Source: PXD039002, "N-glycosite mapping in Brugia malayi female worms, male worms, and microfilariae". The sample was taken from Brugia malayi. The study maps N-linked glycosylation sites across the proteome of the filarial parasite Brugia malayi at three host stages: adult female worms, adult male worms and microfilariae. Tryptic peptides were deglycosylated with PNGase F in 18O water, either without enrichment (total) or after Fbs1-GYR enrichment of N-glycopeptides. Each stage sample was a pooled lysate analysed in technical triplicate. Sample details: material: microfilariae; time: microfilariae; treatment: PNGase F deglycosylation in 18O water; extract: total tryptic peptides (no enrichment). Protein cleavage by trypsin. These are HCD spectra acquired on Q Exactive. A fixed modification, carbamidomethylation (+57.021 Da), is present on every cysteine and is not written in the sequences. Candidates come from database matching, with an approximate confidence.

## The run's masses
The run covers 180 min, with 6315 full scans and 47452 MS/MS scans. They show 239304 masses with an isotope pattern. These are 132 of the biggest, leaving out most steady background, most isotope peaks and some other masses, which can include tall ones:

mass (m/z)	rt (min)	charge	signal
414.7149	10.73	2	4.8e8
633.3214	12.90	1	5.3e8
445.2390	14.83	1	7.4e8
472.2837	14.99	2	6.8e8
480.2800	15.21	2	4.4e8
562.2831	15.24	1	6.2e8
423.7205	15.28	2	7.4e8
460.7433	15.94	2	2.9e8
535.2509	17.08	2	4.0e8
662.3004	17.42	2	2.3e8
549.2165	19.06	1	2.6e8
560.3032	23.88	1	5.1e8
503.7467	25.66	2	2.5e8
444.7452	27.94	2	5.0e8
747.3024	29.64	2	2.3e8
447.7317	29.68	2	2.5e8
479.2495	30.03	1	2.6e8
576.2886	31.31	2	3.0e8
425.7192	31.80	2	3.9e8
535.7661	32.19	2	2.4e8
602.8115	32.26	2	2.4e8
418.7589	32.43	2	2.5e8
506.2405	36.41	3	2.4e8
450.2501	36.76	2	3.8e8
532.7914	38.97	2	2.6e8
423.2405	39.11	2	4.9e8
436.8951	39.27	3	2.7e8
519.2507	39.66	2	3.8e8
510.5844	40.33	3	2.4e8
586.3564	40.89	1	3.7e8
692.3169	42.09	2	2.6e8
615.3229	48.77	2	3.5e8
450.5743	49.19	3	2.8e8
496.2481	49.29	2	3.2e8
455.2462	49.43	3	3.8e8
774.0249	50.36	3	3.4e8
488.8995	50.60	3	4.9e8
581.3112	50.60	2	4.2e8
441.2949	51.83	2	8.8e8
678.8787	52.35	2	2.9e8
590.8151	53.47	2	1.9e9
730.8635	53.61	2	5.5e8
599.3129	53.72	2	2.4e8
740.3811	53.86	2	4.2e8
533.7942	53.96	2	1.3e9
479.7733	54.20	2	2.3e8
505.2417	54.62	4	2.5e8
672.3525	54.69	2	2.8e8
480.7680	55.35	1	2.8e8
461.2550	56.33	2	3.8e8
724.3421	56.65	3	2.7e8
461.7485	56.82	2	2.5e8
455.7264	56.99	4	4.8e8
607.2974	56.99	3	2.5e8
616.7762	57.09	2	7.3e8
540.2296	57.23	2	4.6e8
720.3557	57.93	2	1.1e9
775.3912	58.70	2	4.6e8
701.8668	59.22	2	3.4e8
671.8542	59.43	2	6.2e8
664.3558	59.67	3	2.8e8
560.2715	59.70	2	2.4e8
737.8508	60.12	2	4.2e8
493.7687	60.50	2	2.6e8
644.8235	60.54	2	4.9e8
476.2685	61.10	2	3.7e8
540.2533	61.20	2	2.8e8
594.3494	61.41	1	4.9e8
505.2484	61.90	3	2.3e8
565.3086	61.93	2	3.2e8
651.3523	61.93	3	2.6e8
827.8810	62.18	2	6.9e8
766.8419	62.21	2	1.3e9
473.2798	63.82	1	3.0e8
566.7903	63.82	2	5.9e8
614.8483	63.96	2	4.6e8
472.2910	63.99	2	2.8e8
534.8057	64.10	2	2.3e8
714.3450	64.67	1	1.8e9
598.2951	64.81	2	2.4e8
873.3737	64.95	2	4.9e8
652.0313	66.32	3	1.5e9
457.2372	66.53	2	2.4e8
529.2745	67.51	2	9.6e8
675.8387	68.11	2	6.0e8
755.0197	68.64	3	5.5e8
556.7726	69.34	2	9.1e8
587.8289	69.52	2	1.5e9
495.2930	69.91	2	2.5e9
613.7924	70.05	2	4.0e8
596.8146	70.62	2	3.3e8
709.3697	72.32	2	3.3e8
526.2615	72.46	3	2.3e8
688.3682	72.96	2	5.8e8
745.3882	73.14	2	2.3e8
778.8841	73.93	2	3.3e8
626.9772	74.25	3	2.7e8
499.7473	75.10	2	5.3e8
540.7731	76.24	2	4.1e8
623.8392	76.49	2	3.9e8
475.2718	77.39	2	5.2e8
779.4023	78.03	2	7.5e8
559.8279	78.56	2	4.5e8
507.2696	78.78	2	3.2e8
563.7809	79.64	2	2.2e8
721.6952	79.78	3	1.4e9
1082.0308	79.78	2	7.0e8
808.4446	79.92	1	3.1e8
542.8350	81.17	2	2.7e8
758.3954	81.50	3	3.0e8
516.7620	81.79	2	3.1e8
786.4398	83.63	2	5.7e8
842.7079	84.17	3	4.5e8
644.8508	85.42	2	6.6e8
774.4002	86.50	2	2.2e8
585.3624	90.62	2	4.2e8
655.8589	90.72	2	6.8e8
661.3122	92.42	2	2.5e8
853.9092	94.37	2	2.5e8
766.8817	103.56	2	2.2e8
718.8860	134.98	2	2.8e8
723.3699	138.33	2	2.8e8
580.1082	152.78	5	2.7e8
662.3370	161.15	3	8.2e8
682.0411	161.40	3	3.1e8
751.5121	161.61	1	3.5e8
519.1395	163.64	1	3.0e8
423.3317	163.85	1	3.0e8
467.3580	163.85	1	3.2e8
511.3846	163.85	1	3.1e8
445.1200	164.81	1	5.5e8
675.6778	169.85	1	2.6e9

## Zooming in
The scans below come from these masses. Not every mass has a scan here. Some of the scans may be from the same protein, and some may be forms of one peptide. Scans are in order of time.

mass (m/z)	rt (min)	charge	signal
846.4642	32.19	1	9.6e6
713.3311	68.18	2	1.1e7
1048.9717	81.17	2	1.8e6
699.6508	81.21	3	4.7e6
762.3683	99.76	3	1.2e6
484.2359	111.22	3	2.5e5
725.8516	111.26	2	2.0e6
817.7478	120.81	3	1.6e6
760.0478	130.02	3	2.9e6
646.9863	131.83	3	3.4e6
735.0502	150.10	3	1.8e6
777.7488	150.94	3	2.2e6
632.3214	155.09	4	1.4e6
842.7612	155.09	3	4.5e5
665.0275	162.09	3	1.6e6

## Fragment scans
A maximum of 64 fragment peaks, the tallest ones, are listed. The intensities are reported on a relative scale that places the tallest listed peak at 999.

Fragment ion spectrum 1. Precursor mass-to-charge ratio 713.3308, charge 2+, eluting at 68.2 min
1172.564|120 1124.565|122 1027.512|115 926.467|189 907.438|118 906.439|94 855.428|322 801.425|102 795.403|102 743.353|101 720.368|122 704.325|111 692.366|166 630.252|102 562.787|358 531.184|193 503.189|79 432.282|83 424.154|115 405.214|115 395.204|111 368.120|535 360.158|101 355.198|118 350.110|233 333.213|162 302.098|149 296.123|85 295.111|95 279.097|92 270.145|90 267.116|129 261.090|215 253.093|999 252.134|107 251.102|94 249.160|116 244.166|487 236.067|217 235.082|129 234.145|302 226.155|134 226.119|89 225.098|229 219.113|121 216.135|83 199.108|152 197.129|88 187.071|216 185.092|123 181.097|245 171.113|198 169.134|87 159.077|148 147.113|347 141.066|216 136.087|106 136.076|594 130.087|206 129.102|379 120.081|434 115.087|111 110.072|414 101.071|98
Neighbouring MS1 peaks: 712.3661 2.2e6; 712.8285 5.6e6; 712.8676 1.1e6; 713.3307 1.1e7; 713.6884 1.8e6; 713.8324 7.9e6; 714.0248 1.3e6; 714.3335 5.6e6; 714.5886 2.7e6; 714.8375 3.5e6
Ion assignments:
| m/z | ion |
|---|---|
| 147.113 | y1 +K |
| 234.145 | y2 +S |
| 333.213 | y3 +V |
| 432.282 | y4 +V |
| 692.366 | y6 +ME |
| 855.428 | y7 +Y |
| 926.467 | y8 +A |
| 1027.512 | y9 +T |
| 1124.565 | y10 +P |
| 562.787 | y10(2+) |
| 187.071 | b2 +AD |
| 302.098 | b3 +D |
| 129.102 | y1-H2O |
| 130.087 | y1-NH3 |
| 216.135 | y2-H2O |
| 159.077 | a2 |
| 704.325 | parent-H2O(2+) |
| 252.134 | internal PTA-H2O |
| 270.145 | internal PTA |
| 360.158 | internal MEV |
| 424.154 | internal YME |
| 136.076 | imm. Y |
Putative peptide: ADDPTAYMEVVSK
Confidence: 0.99
Source protein: Clathrin heavy chain (bma-chc-1, A0A0H5SLM6)

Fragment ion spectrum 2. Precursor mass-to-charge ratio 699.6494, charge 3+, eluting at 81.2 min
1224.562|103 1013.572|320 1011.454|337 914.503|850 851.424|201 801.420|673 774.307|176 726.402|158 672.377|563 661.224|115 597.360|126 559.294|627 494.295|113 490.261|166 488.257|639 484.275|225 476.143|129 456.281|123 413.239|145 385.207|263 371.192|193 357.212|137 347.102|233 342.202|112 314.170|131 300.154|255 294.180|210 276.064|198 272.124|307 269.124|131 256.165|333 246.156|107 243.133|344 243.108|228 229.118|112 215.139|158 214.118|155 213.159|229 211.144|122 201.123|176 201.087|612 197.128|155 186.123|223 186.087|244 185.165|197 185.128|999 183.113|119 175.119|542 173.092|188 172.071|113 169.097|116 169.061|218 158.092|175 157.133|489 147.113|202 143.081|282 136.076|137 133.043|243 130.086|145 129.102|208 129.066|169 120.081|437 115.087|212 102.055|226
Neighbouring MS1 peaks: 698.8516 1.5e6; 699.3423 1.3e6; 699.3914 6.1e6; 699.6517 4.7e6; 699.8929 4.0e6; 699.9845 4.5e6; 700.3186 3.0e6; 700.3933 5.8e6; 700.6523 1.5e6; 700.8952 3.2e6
Ion assignments:
| m/z | ion |
|---|---|
| 147.113 | y1 +K |
| 294.180 | y2 +F |
| 494.295 | y4 +SL |
| 851.424 | y7 +NEN |
| 1011.454 | y8 +C |
| 1224.562 | y10 +NV |
| 186.087 | b2 +GQ |
| 661.224 | b6 |
| 774.307 | b7 +L |
| 129.102 | y1-H2O |
| 130.086 | y1-NH3 |
| 169.061 | b2-NH3 |
| 158.092 | a2 |
| 102.055 | imm. E |
| 120.081 | imm. F |
| 133.043 | imm. C(cam) |
Putative peptide: GQCDAELVNVCNENSLFK
Confidence: 0.99
Source protein: Clathrin heavy chain (bma-chc-1, A0A0H5SLM6)

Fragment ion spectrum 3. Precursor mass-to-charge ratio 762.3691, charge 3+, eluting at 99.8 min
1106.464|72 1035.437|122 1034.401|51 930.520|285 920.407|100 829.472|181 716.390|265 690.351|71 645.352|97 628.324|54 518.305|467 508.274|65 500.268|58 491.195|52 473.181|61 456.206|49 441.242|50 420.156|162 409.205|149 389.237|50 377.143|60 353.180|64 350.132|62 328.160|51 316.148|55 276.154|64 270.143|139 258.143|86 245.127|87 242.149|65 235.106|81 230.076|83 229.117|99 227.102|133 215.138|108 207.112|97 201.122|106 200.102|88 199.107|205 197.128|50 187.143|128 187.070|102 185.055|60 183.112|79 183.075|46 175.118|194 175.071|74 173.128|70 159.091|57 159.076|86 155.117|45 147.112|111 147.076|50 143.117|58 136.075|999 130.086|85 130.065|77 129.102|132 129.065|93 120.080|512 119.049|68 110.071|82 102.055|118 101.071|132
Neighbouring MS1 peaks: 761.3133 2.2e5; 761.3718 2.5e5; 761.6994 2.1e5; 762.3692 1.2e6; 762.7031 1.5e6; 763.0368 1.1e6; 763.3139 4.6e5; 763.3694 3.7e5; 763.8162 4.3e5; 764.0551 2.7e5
Ion assignments:
| m/z | ion |
|---|---|
| 147.112 | y1 +K |
| 276.154 | y2 +E |
| 389.237 | y3 +L |
| 645.352 | y5 +QQ |
| 716.390 | y6 +A |
| 829.472 | y7 +L |
| 930.520 | y8 +T |
| 175.071 | b2 +SS |
| 129.102 | y1-H2O |
| 130.086 | y1-NH3 |
| 258.143 | y2-H2O |
| 500.268 | y4-NH3 |
| 628.324 | y5-NH3 |
| 270.143 | b3-H2O |
| 456.206 | b5-H2O |
| 147.076 | a2 |
| 159.076 | internal DA-CO |
| 173.128 | internal SI-CO |
| 183.112 | internal SI-H2O |
| 187.070 | internal DA |
| 187.143 | internal IT-CO |
| 197.128 | internal IT-H2O |
| 200.102 | internal AQ |
| 201.122 | internal SI |
| 207.112 | internal AY-CO |
| 215.138 | internal IT |
| 229.117 | internal ID |
| 230.076 | internal DN |
| 235.106 | internal AY |
| 242.149 | internal QL |
| 316.148 | internal SID |
| 328.160 | internal AQQ |
| 350.132 | internal DAY |
| 377.143 | internal DNF |
| 441.242 | internal LAQQ |
| 101.071 | imm. Q |
| 102.055 | imm. E |
| 120.080 | imm. F |
| 136.075 | imm. Y |
Putative peptide: SSIDAYDNFDNITLAQQLEK
Confidence: 0.90
Source protein: Clathrin heavy chain (bma-chc-1, A0A0H5SLM6)

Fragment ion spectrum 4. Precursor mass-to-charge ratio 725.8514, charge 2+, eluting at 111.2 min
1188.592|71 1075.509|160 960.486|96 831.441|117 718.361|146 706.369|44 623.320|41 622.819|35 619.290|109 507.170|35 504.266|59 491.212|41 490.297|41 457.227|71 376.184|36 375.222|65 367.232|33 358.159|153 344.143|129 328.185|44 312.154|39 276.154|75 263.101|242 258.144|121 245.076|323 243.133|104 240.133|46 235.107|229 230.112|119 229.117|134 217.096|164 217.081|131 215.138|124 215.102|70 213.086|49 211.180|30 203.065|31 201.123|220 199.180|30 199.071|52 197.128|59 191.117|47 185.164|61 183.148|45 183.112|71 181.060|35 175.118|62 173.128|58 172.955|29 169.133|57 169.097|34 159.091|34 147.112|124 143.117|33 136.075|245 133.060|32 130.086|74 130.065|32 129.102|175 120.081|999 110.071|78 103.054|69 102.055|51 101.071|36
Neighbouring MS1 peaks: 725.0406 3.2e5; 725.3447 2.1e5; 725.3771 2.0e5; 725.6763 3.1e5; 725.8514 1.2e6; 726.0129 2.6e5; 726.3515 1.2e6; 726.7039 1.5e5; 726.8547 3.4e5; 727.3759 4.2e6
Ion assignments:
| m/z | ion |
|---|---|
| 147.112 | y1 +K |
| 276.154 | y2 +E |
| 375.222 | y3 +V |
| 504.266 | y4 +E |
| 619.290 | y5 +D |
| 718.361 | y6 +V |
| 831.441 | y7 +L |
| 960.486 | y8 +E |
| 1075.509 | y9 +D |
| 1188.592 | y10 +I |
| 263.101 | b2 +FD |
| 376.184 | b3 +I |
| 491.212 | b4 +D |
| 129.102 | y1-H2O |
| 130.086 | y1-NH3 |
| 258.144 | y2-H2O |
| 235.107 | a2 |
| 201.123 | internal DI-CO |
| 215.102 | internal VD |
| 215.138 | internal EL-CO |
| 217.081 | internal DE-CO |
| 229.117 | internal DI |
| 243.133 | internal EL |
| 245.076 | internal DE |
| 328.185 | internal LVD |
| 344.143 | internal DID |
| 358.159 | internal IDE |
| 457.227 | internal DELV |
| 102.055 | imm. E |
| 120.081 | imm. F |
Putative peptide: FDIDELVDEVEK
Confidence: 0.99
Source protein: Clathrin heavy chain (bma-chc-1, A0A0H5SLM6)

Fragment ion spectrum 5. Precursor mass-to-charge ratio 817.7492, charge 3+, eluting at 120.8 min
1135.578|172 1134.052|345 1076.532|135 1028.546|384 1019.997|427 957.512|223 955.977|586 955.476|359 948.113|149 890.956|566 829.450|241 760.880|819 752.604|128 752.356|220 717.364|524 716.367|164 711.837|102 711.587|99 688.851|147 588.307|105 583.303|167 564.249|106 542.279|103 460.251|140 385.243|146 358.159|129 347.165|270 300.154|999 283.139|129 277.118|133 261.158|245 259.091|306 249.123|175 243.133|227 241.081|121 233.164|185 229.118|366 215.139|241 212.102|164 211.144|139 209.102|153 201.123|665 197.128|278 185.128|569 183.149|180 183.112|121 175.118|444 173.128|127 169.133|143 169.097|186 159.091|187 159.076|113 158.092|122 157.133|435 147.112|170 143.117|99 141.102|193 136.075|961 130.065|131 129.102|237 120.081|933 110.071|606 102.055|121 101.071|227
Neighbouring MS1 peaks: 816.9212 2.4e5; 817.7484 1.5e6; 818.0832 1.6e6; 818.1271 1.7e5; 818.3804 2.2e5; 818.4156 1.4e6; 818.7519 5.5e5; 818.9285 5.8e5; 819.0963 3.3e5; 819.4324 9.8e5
Ion assignments:
| m/z | ion |
|---|---|
| 175.118 | y1 +R |
| 347.165 | y3 +GD |
| 460.251 | y4 +I |
| 588.307 | y5 +Q |
| 716.367 | y6 +Q |
| 829.450 | y7 +I |
| 957.512 | y8 +Q |
| 1028.546 | y9 +A |
| 583.303 | y10(2+) +H |
| 688.851 | y12(2+) +PN |
| 717.364 | y13(2+) +G |
| 760.880 | y14(2+) +S |
| 890.956 | y16(2+) +FI |
| 955.476 | y17(2+) +E |
| 1019.997 | y18(2+) +E |
| 1076.532 | y19(2+) +L |
| 1134.052 | y20(2+) +D |
| 185.128 | b2 +LA |
| 300.154 | b3 +D |
| 542.279 | b5 +LE |
| 158.092 | y1-NH3 |
| 157.133 | a2 |
| 173.128 | internal IS-CO |
| 183.112 | internal IS-H2O |
| 201.123 | internal IS |
| 209.102 | internal HA |
| 212.102 | internal PN |
| 215.139 | internal LE-CO |
| 229.118 | internal DL |
| 233.164 | internal FI-CO |
| 241.081 | internal EE-H2O |
| 243.133 | internal LE |
| 249.123 | internal EF-CO |
| 259.091 | internal EE |
| 261.158 | internal FI |
| 277.118 | internal EF |
| 358.159 | internal DLE |
| 101.071 | imm. Q |
| 102.055 | imm. E |
| 110.071 | imm. H |
| 120.081 | imm. F |
| 955.977 | y17(2+) M+1 |
Putative peptide: LADLEEFISGPNHAQIQQIGDR
Confidence: 0.99
Source protein: Clathrin heavy chain (bma-chc-1, A0A0H5SLM6)

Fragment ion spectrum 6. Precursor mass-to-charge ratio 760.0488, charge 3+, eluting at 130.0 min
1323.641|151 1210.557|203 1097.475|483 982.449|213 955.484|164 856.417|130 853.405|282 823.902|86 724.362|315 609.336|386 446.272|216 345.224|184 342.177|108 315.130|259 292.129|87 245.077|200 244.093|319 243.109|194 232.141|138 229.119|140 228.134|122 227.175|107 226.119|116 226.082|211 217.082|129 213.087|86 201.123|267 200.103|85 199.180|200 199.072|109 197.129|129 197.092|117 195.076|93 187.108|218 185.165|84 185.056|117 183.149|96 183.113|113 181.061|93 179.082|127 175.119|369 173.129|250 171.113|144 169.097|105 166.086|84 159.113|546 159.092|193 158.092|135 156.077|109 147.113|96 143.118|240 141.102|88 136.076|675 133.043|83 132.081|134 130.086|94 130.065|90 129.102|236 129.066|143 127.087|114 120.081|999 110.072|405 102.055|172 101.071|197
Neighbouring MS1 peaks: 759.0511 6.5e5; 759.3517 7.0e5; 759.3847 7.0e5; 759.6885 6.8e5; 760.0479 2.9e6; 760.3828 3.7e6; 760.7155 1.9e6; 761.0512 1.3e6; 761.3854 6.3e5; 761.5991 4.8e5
Ion assignments:
| m/z | ion |
|---|---|
| 175.119 | y1 +R |
| 345.224 | y3 +GL |
| 446.272 | y4 +T |
| 609.336 | y5 +Y |
| 724.362 | y6 +D |
| 853.405 | y7 +E |
| 982.449 | y8 +E |
| 1097.475 | y9 +D |
| 1210.557 | y10 +I |
| 1323.641 | y11 +L |
| 187.108 | b2 +SV |
| 856.417 | b8 |
| 955.484 | b9 +V |
| 158.092 | y1-NH3 |
| 823.902 | y14-H2O(2+) |
| 169.097 | b2-H2O |
| 159.113 | a2 |
| 315.130 | internal NEA |
| 342.177 | internal NQV |
| 101.071 | imm. Q |
| 102.055 | imm. E |
| 136.076 | imm. Y |
Putative peptide: SVNEALNQVLIDEEDYTGLR
Confidence: 0.90
Source protein: Clathrin heavy chain (bma-chc-1, A0A0H5SLM6)

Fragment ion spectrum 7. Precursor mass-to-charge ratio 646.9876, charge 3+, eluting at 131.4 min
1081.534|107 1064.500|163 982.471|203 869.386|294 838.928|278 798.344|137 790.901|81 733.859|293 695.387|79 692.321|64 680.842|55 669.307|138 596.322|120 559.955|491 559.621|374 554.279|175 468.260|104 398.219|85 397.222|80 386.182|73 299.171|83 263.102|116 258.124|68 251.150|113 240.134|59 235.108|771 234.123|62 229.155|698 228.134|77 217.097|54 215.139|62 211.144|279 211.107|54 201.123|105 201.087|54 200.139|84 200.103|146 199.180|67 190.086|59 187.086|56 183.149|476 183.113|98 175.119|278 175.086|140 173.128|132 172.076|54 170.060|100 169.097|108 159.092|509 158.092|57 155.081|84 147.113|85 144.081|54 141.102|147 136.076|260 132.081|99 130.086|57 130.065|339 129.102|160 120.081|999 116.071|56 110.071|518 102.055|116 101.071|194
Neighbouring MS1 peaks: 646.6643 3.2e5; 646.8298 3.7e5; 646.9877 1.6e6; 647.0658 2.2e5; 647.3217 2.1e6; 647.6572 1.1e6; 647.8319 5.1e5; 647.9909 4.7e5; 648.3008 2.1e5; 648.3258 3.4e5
Ion assignments:
| m/z | ion |
|---|---|
| 175.119 | y1 +R |
| 554.279 | y4 +NQH |
| 669.307 | y5 +D |
| 798.344 | y6 +E |
| 869.386 | y7 +A |
| 982.471 | y8 +L |
| 1081.534 | y9 +V |
| 733.859 | y12(2+) +WAQ |
| 838.928 | y14(2+) +PL |
| 559.621 | y14(3+) |
| 263.102 | b2 +DF |
| 158.092 | y1-NH3 |
| 235.108 | a2 |
| 183.149 | internal PL-CO |
| 200.103 | internal AQ |
| 200.139 | internal QV-CO |
| 201.087 | internal AE |
| 211.144 | internal PL |
| 228.134 | internal QV |
| 258.124 | internal WA |
| 299.171 | internal AQV |
| 386.182 | internal WAQ |
| 397.222 | internal PLW |
| 468.260 | internal PLWA |
| 596.322 | internal PLWAQ |
| 695.387 | internal PLWAQV |
| 101.071 | imm. Q |
| 102.055 | imm. E |
| 110.071 | imm. H |
| 120.081 | imm. F |
| 159.092 | imm. W |
| 559.955 | y14(3+) M+1 |
Putative peptide: DFPLWAQVLAEDNQHR
Confidence: 0.99
Source protein: Clathrin heavy chain (bma-chc-1, A0A0H5SLM6)

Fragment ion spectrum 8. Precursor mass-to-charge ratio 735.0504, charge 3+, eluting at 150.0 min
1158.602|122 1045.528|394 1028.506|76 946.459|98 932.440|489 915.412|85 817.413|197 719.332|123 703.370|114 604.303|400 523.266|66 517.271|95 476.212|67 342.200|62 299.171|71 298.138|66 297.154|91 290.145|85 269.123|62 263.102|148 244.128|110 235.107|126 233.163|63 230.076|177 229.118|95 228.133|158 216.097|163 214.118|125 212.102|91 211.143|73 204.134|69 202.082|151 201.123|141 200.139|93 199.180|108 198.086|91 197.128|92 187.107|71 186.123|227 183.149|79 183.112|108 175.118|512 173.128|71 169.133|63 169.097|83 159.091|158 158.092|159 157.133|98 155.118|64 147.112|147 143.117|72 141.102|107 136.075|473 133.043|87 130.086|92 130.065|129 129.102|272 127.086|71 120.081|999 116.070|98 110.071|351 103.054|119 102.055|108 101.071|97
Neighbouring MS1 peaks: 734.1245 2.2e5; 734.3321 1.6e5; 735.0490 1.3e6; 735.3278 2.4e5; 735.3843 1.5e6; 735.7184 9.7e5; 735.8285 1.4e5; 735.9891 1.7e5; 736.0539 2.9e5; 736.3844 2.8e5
Ion assignments:
| m/z | ion |
|---|---|
| 175.118 | y1 +R |
| 290.145 | y2 +D |
| 517.271 | y4 +NL |
| 604.303 | y5 +S |
| 703.370 | y6 +V |
| 817.413 | y7 +N |
| 932.440 | y8 +D |
| 523.266 | y9(2+) +I |
| 263.102 | b2 +FD |
| 476.212 | b4 +VN |
| 719.332 | b7 +TAA |
| 946.459 | b9 +IN |
| 1045.528 | b10 +V |
| 1158.602 | b11 +L |
| 158.092 | y1-NH3 |
| 915.412 | y8-NH3 |
| 1028.506 | b10-NH3 |
| 235.107 | a2 |
| 169.097 | internal VS-H2O |
| 186.123 | internal VN-CO |
| 187.107 | internal VS |
| 198.086 | internal NT-H2O |
| 200.139 | internal IN-CO |
| 201.123 | internal ID-CO |
| 202.082 | internal SN |
| 214.118 | internal VN |
| 216.097 | internal NT |
| 228.133 | internal IN |
| 229.118 | internal ID |
| 230.076 | internal DN |
| 244.128 | internal TAA |
| 299.171 | internal AIN |
| 342.200 | internal LID |
| 120.081 | imm. F |
Putative peptide: FDVNTAAINVLIDNVSNLDR
Confidence: 0.99
Source protein: Clathrin heavy chain (bma-chc-1, A0A0H5SLM6)

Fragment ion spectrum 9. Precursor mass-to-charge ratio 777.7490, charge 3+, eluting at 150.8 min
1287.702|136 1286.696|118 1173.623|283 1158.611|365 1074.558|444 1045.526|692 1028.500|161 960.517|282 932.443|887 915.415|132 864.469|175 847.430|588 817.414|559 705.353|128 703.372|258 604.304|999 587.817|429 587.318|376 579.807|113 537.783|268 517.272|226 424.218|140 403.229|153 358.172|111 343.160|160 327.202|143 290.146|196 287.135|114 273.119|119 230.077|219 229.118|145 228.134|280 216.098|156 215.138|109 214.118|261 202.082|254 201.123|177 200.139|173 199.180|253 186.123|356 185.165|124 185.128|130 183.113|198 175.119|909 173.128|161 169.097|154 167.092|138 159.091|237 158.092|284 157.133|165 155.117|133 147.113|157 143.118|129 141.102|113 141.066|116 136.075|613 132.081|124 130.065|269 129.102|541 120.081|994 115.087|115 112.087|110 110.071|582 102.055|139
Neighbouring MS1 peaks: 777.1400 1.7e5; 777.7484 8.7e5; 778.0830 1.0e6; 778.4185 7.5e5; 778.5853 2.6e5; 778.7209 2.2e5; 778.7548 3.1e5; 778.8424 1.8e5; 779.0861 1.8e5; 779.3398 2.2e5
Against scan 8, this peptide measures about 128.10 Da heavier. Shared peaks include that scan's y1, y2, y4, y6, y7 and y8. Shifted by that mass: that scan's b4 to 604.304 (b5 here), b7 to 847.430 (b8 here), b9 to 1074.558 (b10 here), b10 to 1173.623 (b11 here), b11 to 1286.696 (b12 here).
Ion assignments:
| m/z | ion |
|---|---|
| 175.119 | y1 +R |
| 290.146 | y2 +D |
| 403.229 | y3 +L |
| 517.272 | y4 +N |
| 703.372 | y6 +VS |
| 817.414 | y7 +N |
| 932.443 | y8 +D |
| 1045.526 | y9 +I |
| 1158.611 | y10 +L |
| 579.807 | y10(2+) |
| 604.304 | b5 |
| 705.353 | b6 +T |
| 847.430 | b8 +AA |
| 424.218 | b8(2+) |
| 960.517 | b9 +I |
| 1074.558 | b10 +N |
| 537.783 | b10(2+) |
| 1173.623 | b11 +V |
| 587.318 | b11(2+) |
| 1286.696 | b12 +L |
| 864.469 | b16(2+) |
| 158.092 | y1-NH3 |
| 273.119 | y2-NH3 |
| 915.415 | y8-NH3 |
| 1028.500 | y9-NH3 |
| 157.133 | internal AI-CO |
| 185.128 | internal AI |
| 186.123 | internal VN-CO |
| 200.139 | internal IN-CO |
| 201.123 | internal ID-CO |
| 202.082 | internal SN |
| 214.118 | internal VN |
| 216.098 | internal NT |
| 228.134 | internal IN |
| 229.118 | internal ID |
| 230.077 | internal DN |
| 287.135 | internal NTA |
| 327.202 | internal INV |
| 343.160 | internal IDN |
| 358.172 | internal NTAA |
| 112.087 | imm. R-NH3 |
| 120.081 | imm. F |
| 587.817 | b11(2+) M+1 |
| 1287.702 | b12 M+1 |
Putative peptide: KFDVNTAAINVLIDNVSNLDR
Confidence: 0.99
Source protein: Clathrin heavy chain (bma-chc-1, A0A0H5SLM6)

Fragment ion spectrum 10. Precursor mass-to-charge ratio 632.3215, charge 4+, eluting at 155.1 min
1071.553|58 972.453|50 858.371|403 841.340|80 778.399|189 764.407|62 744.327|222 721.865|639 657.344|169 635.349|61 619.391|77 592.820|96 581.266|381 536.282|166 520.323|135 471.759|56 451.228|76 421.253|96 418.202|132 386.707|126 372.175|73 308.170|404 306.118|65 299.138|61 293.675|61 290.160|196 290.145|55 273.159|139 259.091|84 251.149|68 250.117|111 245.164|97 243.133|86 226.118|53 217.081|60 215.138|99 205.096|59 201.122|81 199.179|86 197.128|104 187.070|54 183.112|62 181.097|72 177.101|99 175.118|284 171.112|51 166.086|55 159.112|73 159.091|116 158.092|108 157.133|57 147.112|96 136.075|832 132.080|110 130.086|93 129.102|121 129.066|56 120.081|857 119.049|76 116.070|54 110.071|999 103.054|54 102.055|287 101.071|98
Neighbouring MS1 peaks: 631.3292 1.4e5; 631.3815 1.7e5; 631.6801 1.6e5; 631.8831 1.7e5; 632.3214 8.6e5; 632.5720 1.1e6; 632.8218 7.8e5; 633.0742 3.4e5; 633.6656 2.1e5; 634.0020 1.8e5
Ion assignments:
| m/z | ion |
|---|---|
| 175.118 | y1 +R |
| 290.145 | y2 +D |
| 418.202 | y3 +Q |
| 581.266 | y4 +Y |
| 744.327 | y5 +Y |
| 858.371 | y6 +N |
| 171.112 | b2 +GL |
| 308.170 | b3 +H |
| 421.253 | b4 +I |
| 520.323 | b5 +V |
| 619.391 | b6 +V |
| 471.759 | b9(2+) +HAD |
| 1071.553 | b10 +E |
| 536.282 | b10(2+) |
| 592.820 | b11(2+) +L |
| 657.344 | b12(2+) +E |
| 721.865 | b13(2+) +E |
| 778.399 | b14(2+) +L |
| 158.092 | y1-NH3 |
| 841.340 | y6-NH3 |
| 290.160 | b3-H2O |
| 187.070 | internal AD |
| 215.138 | internal EL-CO |
| 243.133 | internal EL |
| 251.149 | internal LH |
| 259.091 | internal EE |
| 372.175 | internal ELE |
| 101.071 | imm. Q |
| 102.055 | imm. E |
| 110.071 | imm. H |
| 136.075 | imm. Y |
Putative peptide: GLHIVVHADELEELINYYQDR
Confidence: 0.99
Source protein: Clathrin heavy chain (bma-chc-1, A0A0H5SLM6)

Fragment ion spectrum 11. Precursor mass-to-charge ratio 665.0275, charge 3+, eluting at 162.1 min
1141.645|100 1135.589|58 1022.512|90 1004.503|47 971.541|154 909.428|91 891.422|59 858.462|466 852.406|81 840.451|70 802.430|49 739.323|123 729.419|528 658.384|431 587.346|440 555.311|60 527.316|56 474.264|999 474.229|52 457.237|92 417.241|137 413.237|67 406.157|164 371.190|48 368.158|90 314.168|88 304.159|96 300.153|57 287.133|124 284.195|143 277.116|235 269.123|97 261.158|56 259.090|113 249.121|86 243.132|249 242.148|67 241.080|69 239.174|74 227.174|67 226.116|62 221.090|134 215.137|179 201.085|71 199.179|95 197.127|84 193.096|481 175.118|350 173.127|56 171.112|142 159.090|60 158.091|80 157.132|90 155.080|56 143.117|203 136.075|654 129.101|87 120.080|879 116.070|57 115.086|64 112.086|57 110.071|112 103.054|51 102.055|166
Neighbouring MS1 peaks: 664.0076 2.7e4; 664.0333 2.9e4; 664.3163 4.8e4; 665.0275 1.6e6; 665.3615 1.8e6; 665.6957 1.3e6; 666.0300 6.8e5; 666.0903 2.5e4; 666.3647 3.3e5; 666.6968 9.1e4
Ion assignments:
| m/z | ion |
|---|---|
| 175.118 | y1 +R |
| 304.159 | y2 +E |
| 417.241 | y3 +L |
| 474.264 | y4 +G |
| 587.346 | y5 +L |
| 658.384 | y6 +A |
| 729.419 | y7 +A |
| 858.462 | y8 +E |
| 971.541 | y9 +L |
| 1141.645 | y11 +GL |
| 221.090 | b2 +GY |
| 368.158 | b3 +F |
| 739.323 | b6 +EEL |
| 852.406 | b7 +I |
| 909.428 | b8 +G |
| 1022.512 | b9 +L |
| 1135.589 | b10 +L |
| 158.091 | y1-NH3 |
| 287.133 | y2-NH3 |
| 457.237 | y4-NH3 |
| 840.451 | y8-H2O |
| 891.422 | b8-H2O |
| 1004.503 | b9-H2O |
| 193.096 | a2 |
| 143.117 | internal IG-CO |
| 171.112 | internal IG |
| 199.179 | internal LI-CO |
| 201.085 | internal EA |
| 215.137 | internal EL-CO |
| 227.174 | internal LI |
| 241.080 | internal EE-H2O |
| 242.148 | internal ALG |
| 243.132 | internal EL |
| 249.121 | internal FE-CO |
| 259.090 | internal EE |
| 277.116 | internal FE |
| 284.195 | internal LIG |
| 300.153 | internal GLE |
| 314.168 | internal LEA |
| 406.157 | internal FEE |
| 413.237 | internal ELIG |
| 102.055 | imm. E |
| 112.086 | imm. R-NH3 |
| 120.080 | imm. F |
| 136.075 | imm. Y |
Putative peptide: GYFEELIGLLEAALGLER
Confidence: 0.99
Source protein: Clathrin heavy chain (bma-chc-1, A0A0H5SLM6)

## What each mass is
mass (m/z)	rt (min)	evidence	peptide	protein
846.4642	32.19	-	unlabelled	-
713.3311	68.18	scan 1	ADDPTAYMEVVSK	bma-chc-1
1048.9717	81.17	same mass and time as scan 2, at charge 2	GQCDAELVNVCNENSLFK	bma-chc-1
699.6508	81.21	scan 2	GQCDAELVNVCNENSLFK	bma-chc-1
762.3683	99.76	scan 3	SSIDAYDNFDNITLAQQLEK	bma-chc-1
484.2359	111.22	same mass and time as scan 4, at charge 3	FDIDELVDEVEK	bma-chc-1
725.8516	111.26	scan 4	FDIDELVDEVEK	bma-chc-1
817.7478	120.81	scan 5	LADLEEFISGPNHAQIQQIGDR	bma-chc-1
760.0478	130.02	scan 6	SVNEALNQVLIDEEDYTGLR	bma-chc-1
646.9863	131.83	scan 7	DFPLWAQVLAEDNQHR	bma-chc-1
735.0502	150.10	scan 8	FDVNTAAINVLIDNVSNLDR	bma-chc-1
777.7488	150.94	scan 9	KFDVNTAAINVLIDNVSNLDR	bma-chc-1
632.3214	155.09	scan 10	GLHIVVHADELEELINYYQDR	bma-chc-1
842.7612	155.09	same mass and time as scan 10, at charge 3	GLHIVVHADELEELINYYQDR	bma-chc-1
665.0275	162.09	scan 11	GYFEELIGLLEAALGLER	bma-chc-1

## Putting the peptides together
- Scans 1, 2, 3, 4, 5, 6, 7, 8, 9, 10 and 11: 11 peptides of Clathrin heavy chain (bma-chc-1, A0A0H5SLM6). These scans cover residues 842-853, 926-943, 954-969, 1076-1096, 1133-1145, 1185-1206, 1275-1313 and 1464-1503 of its 1694 residues.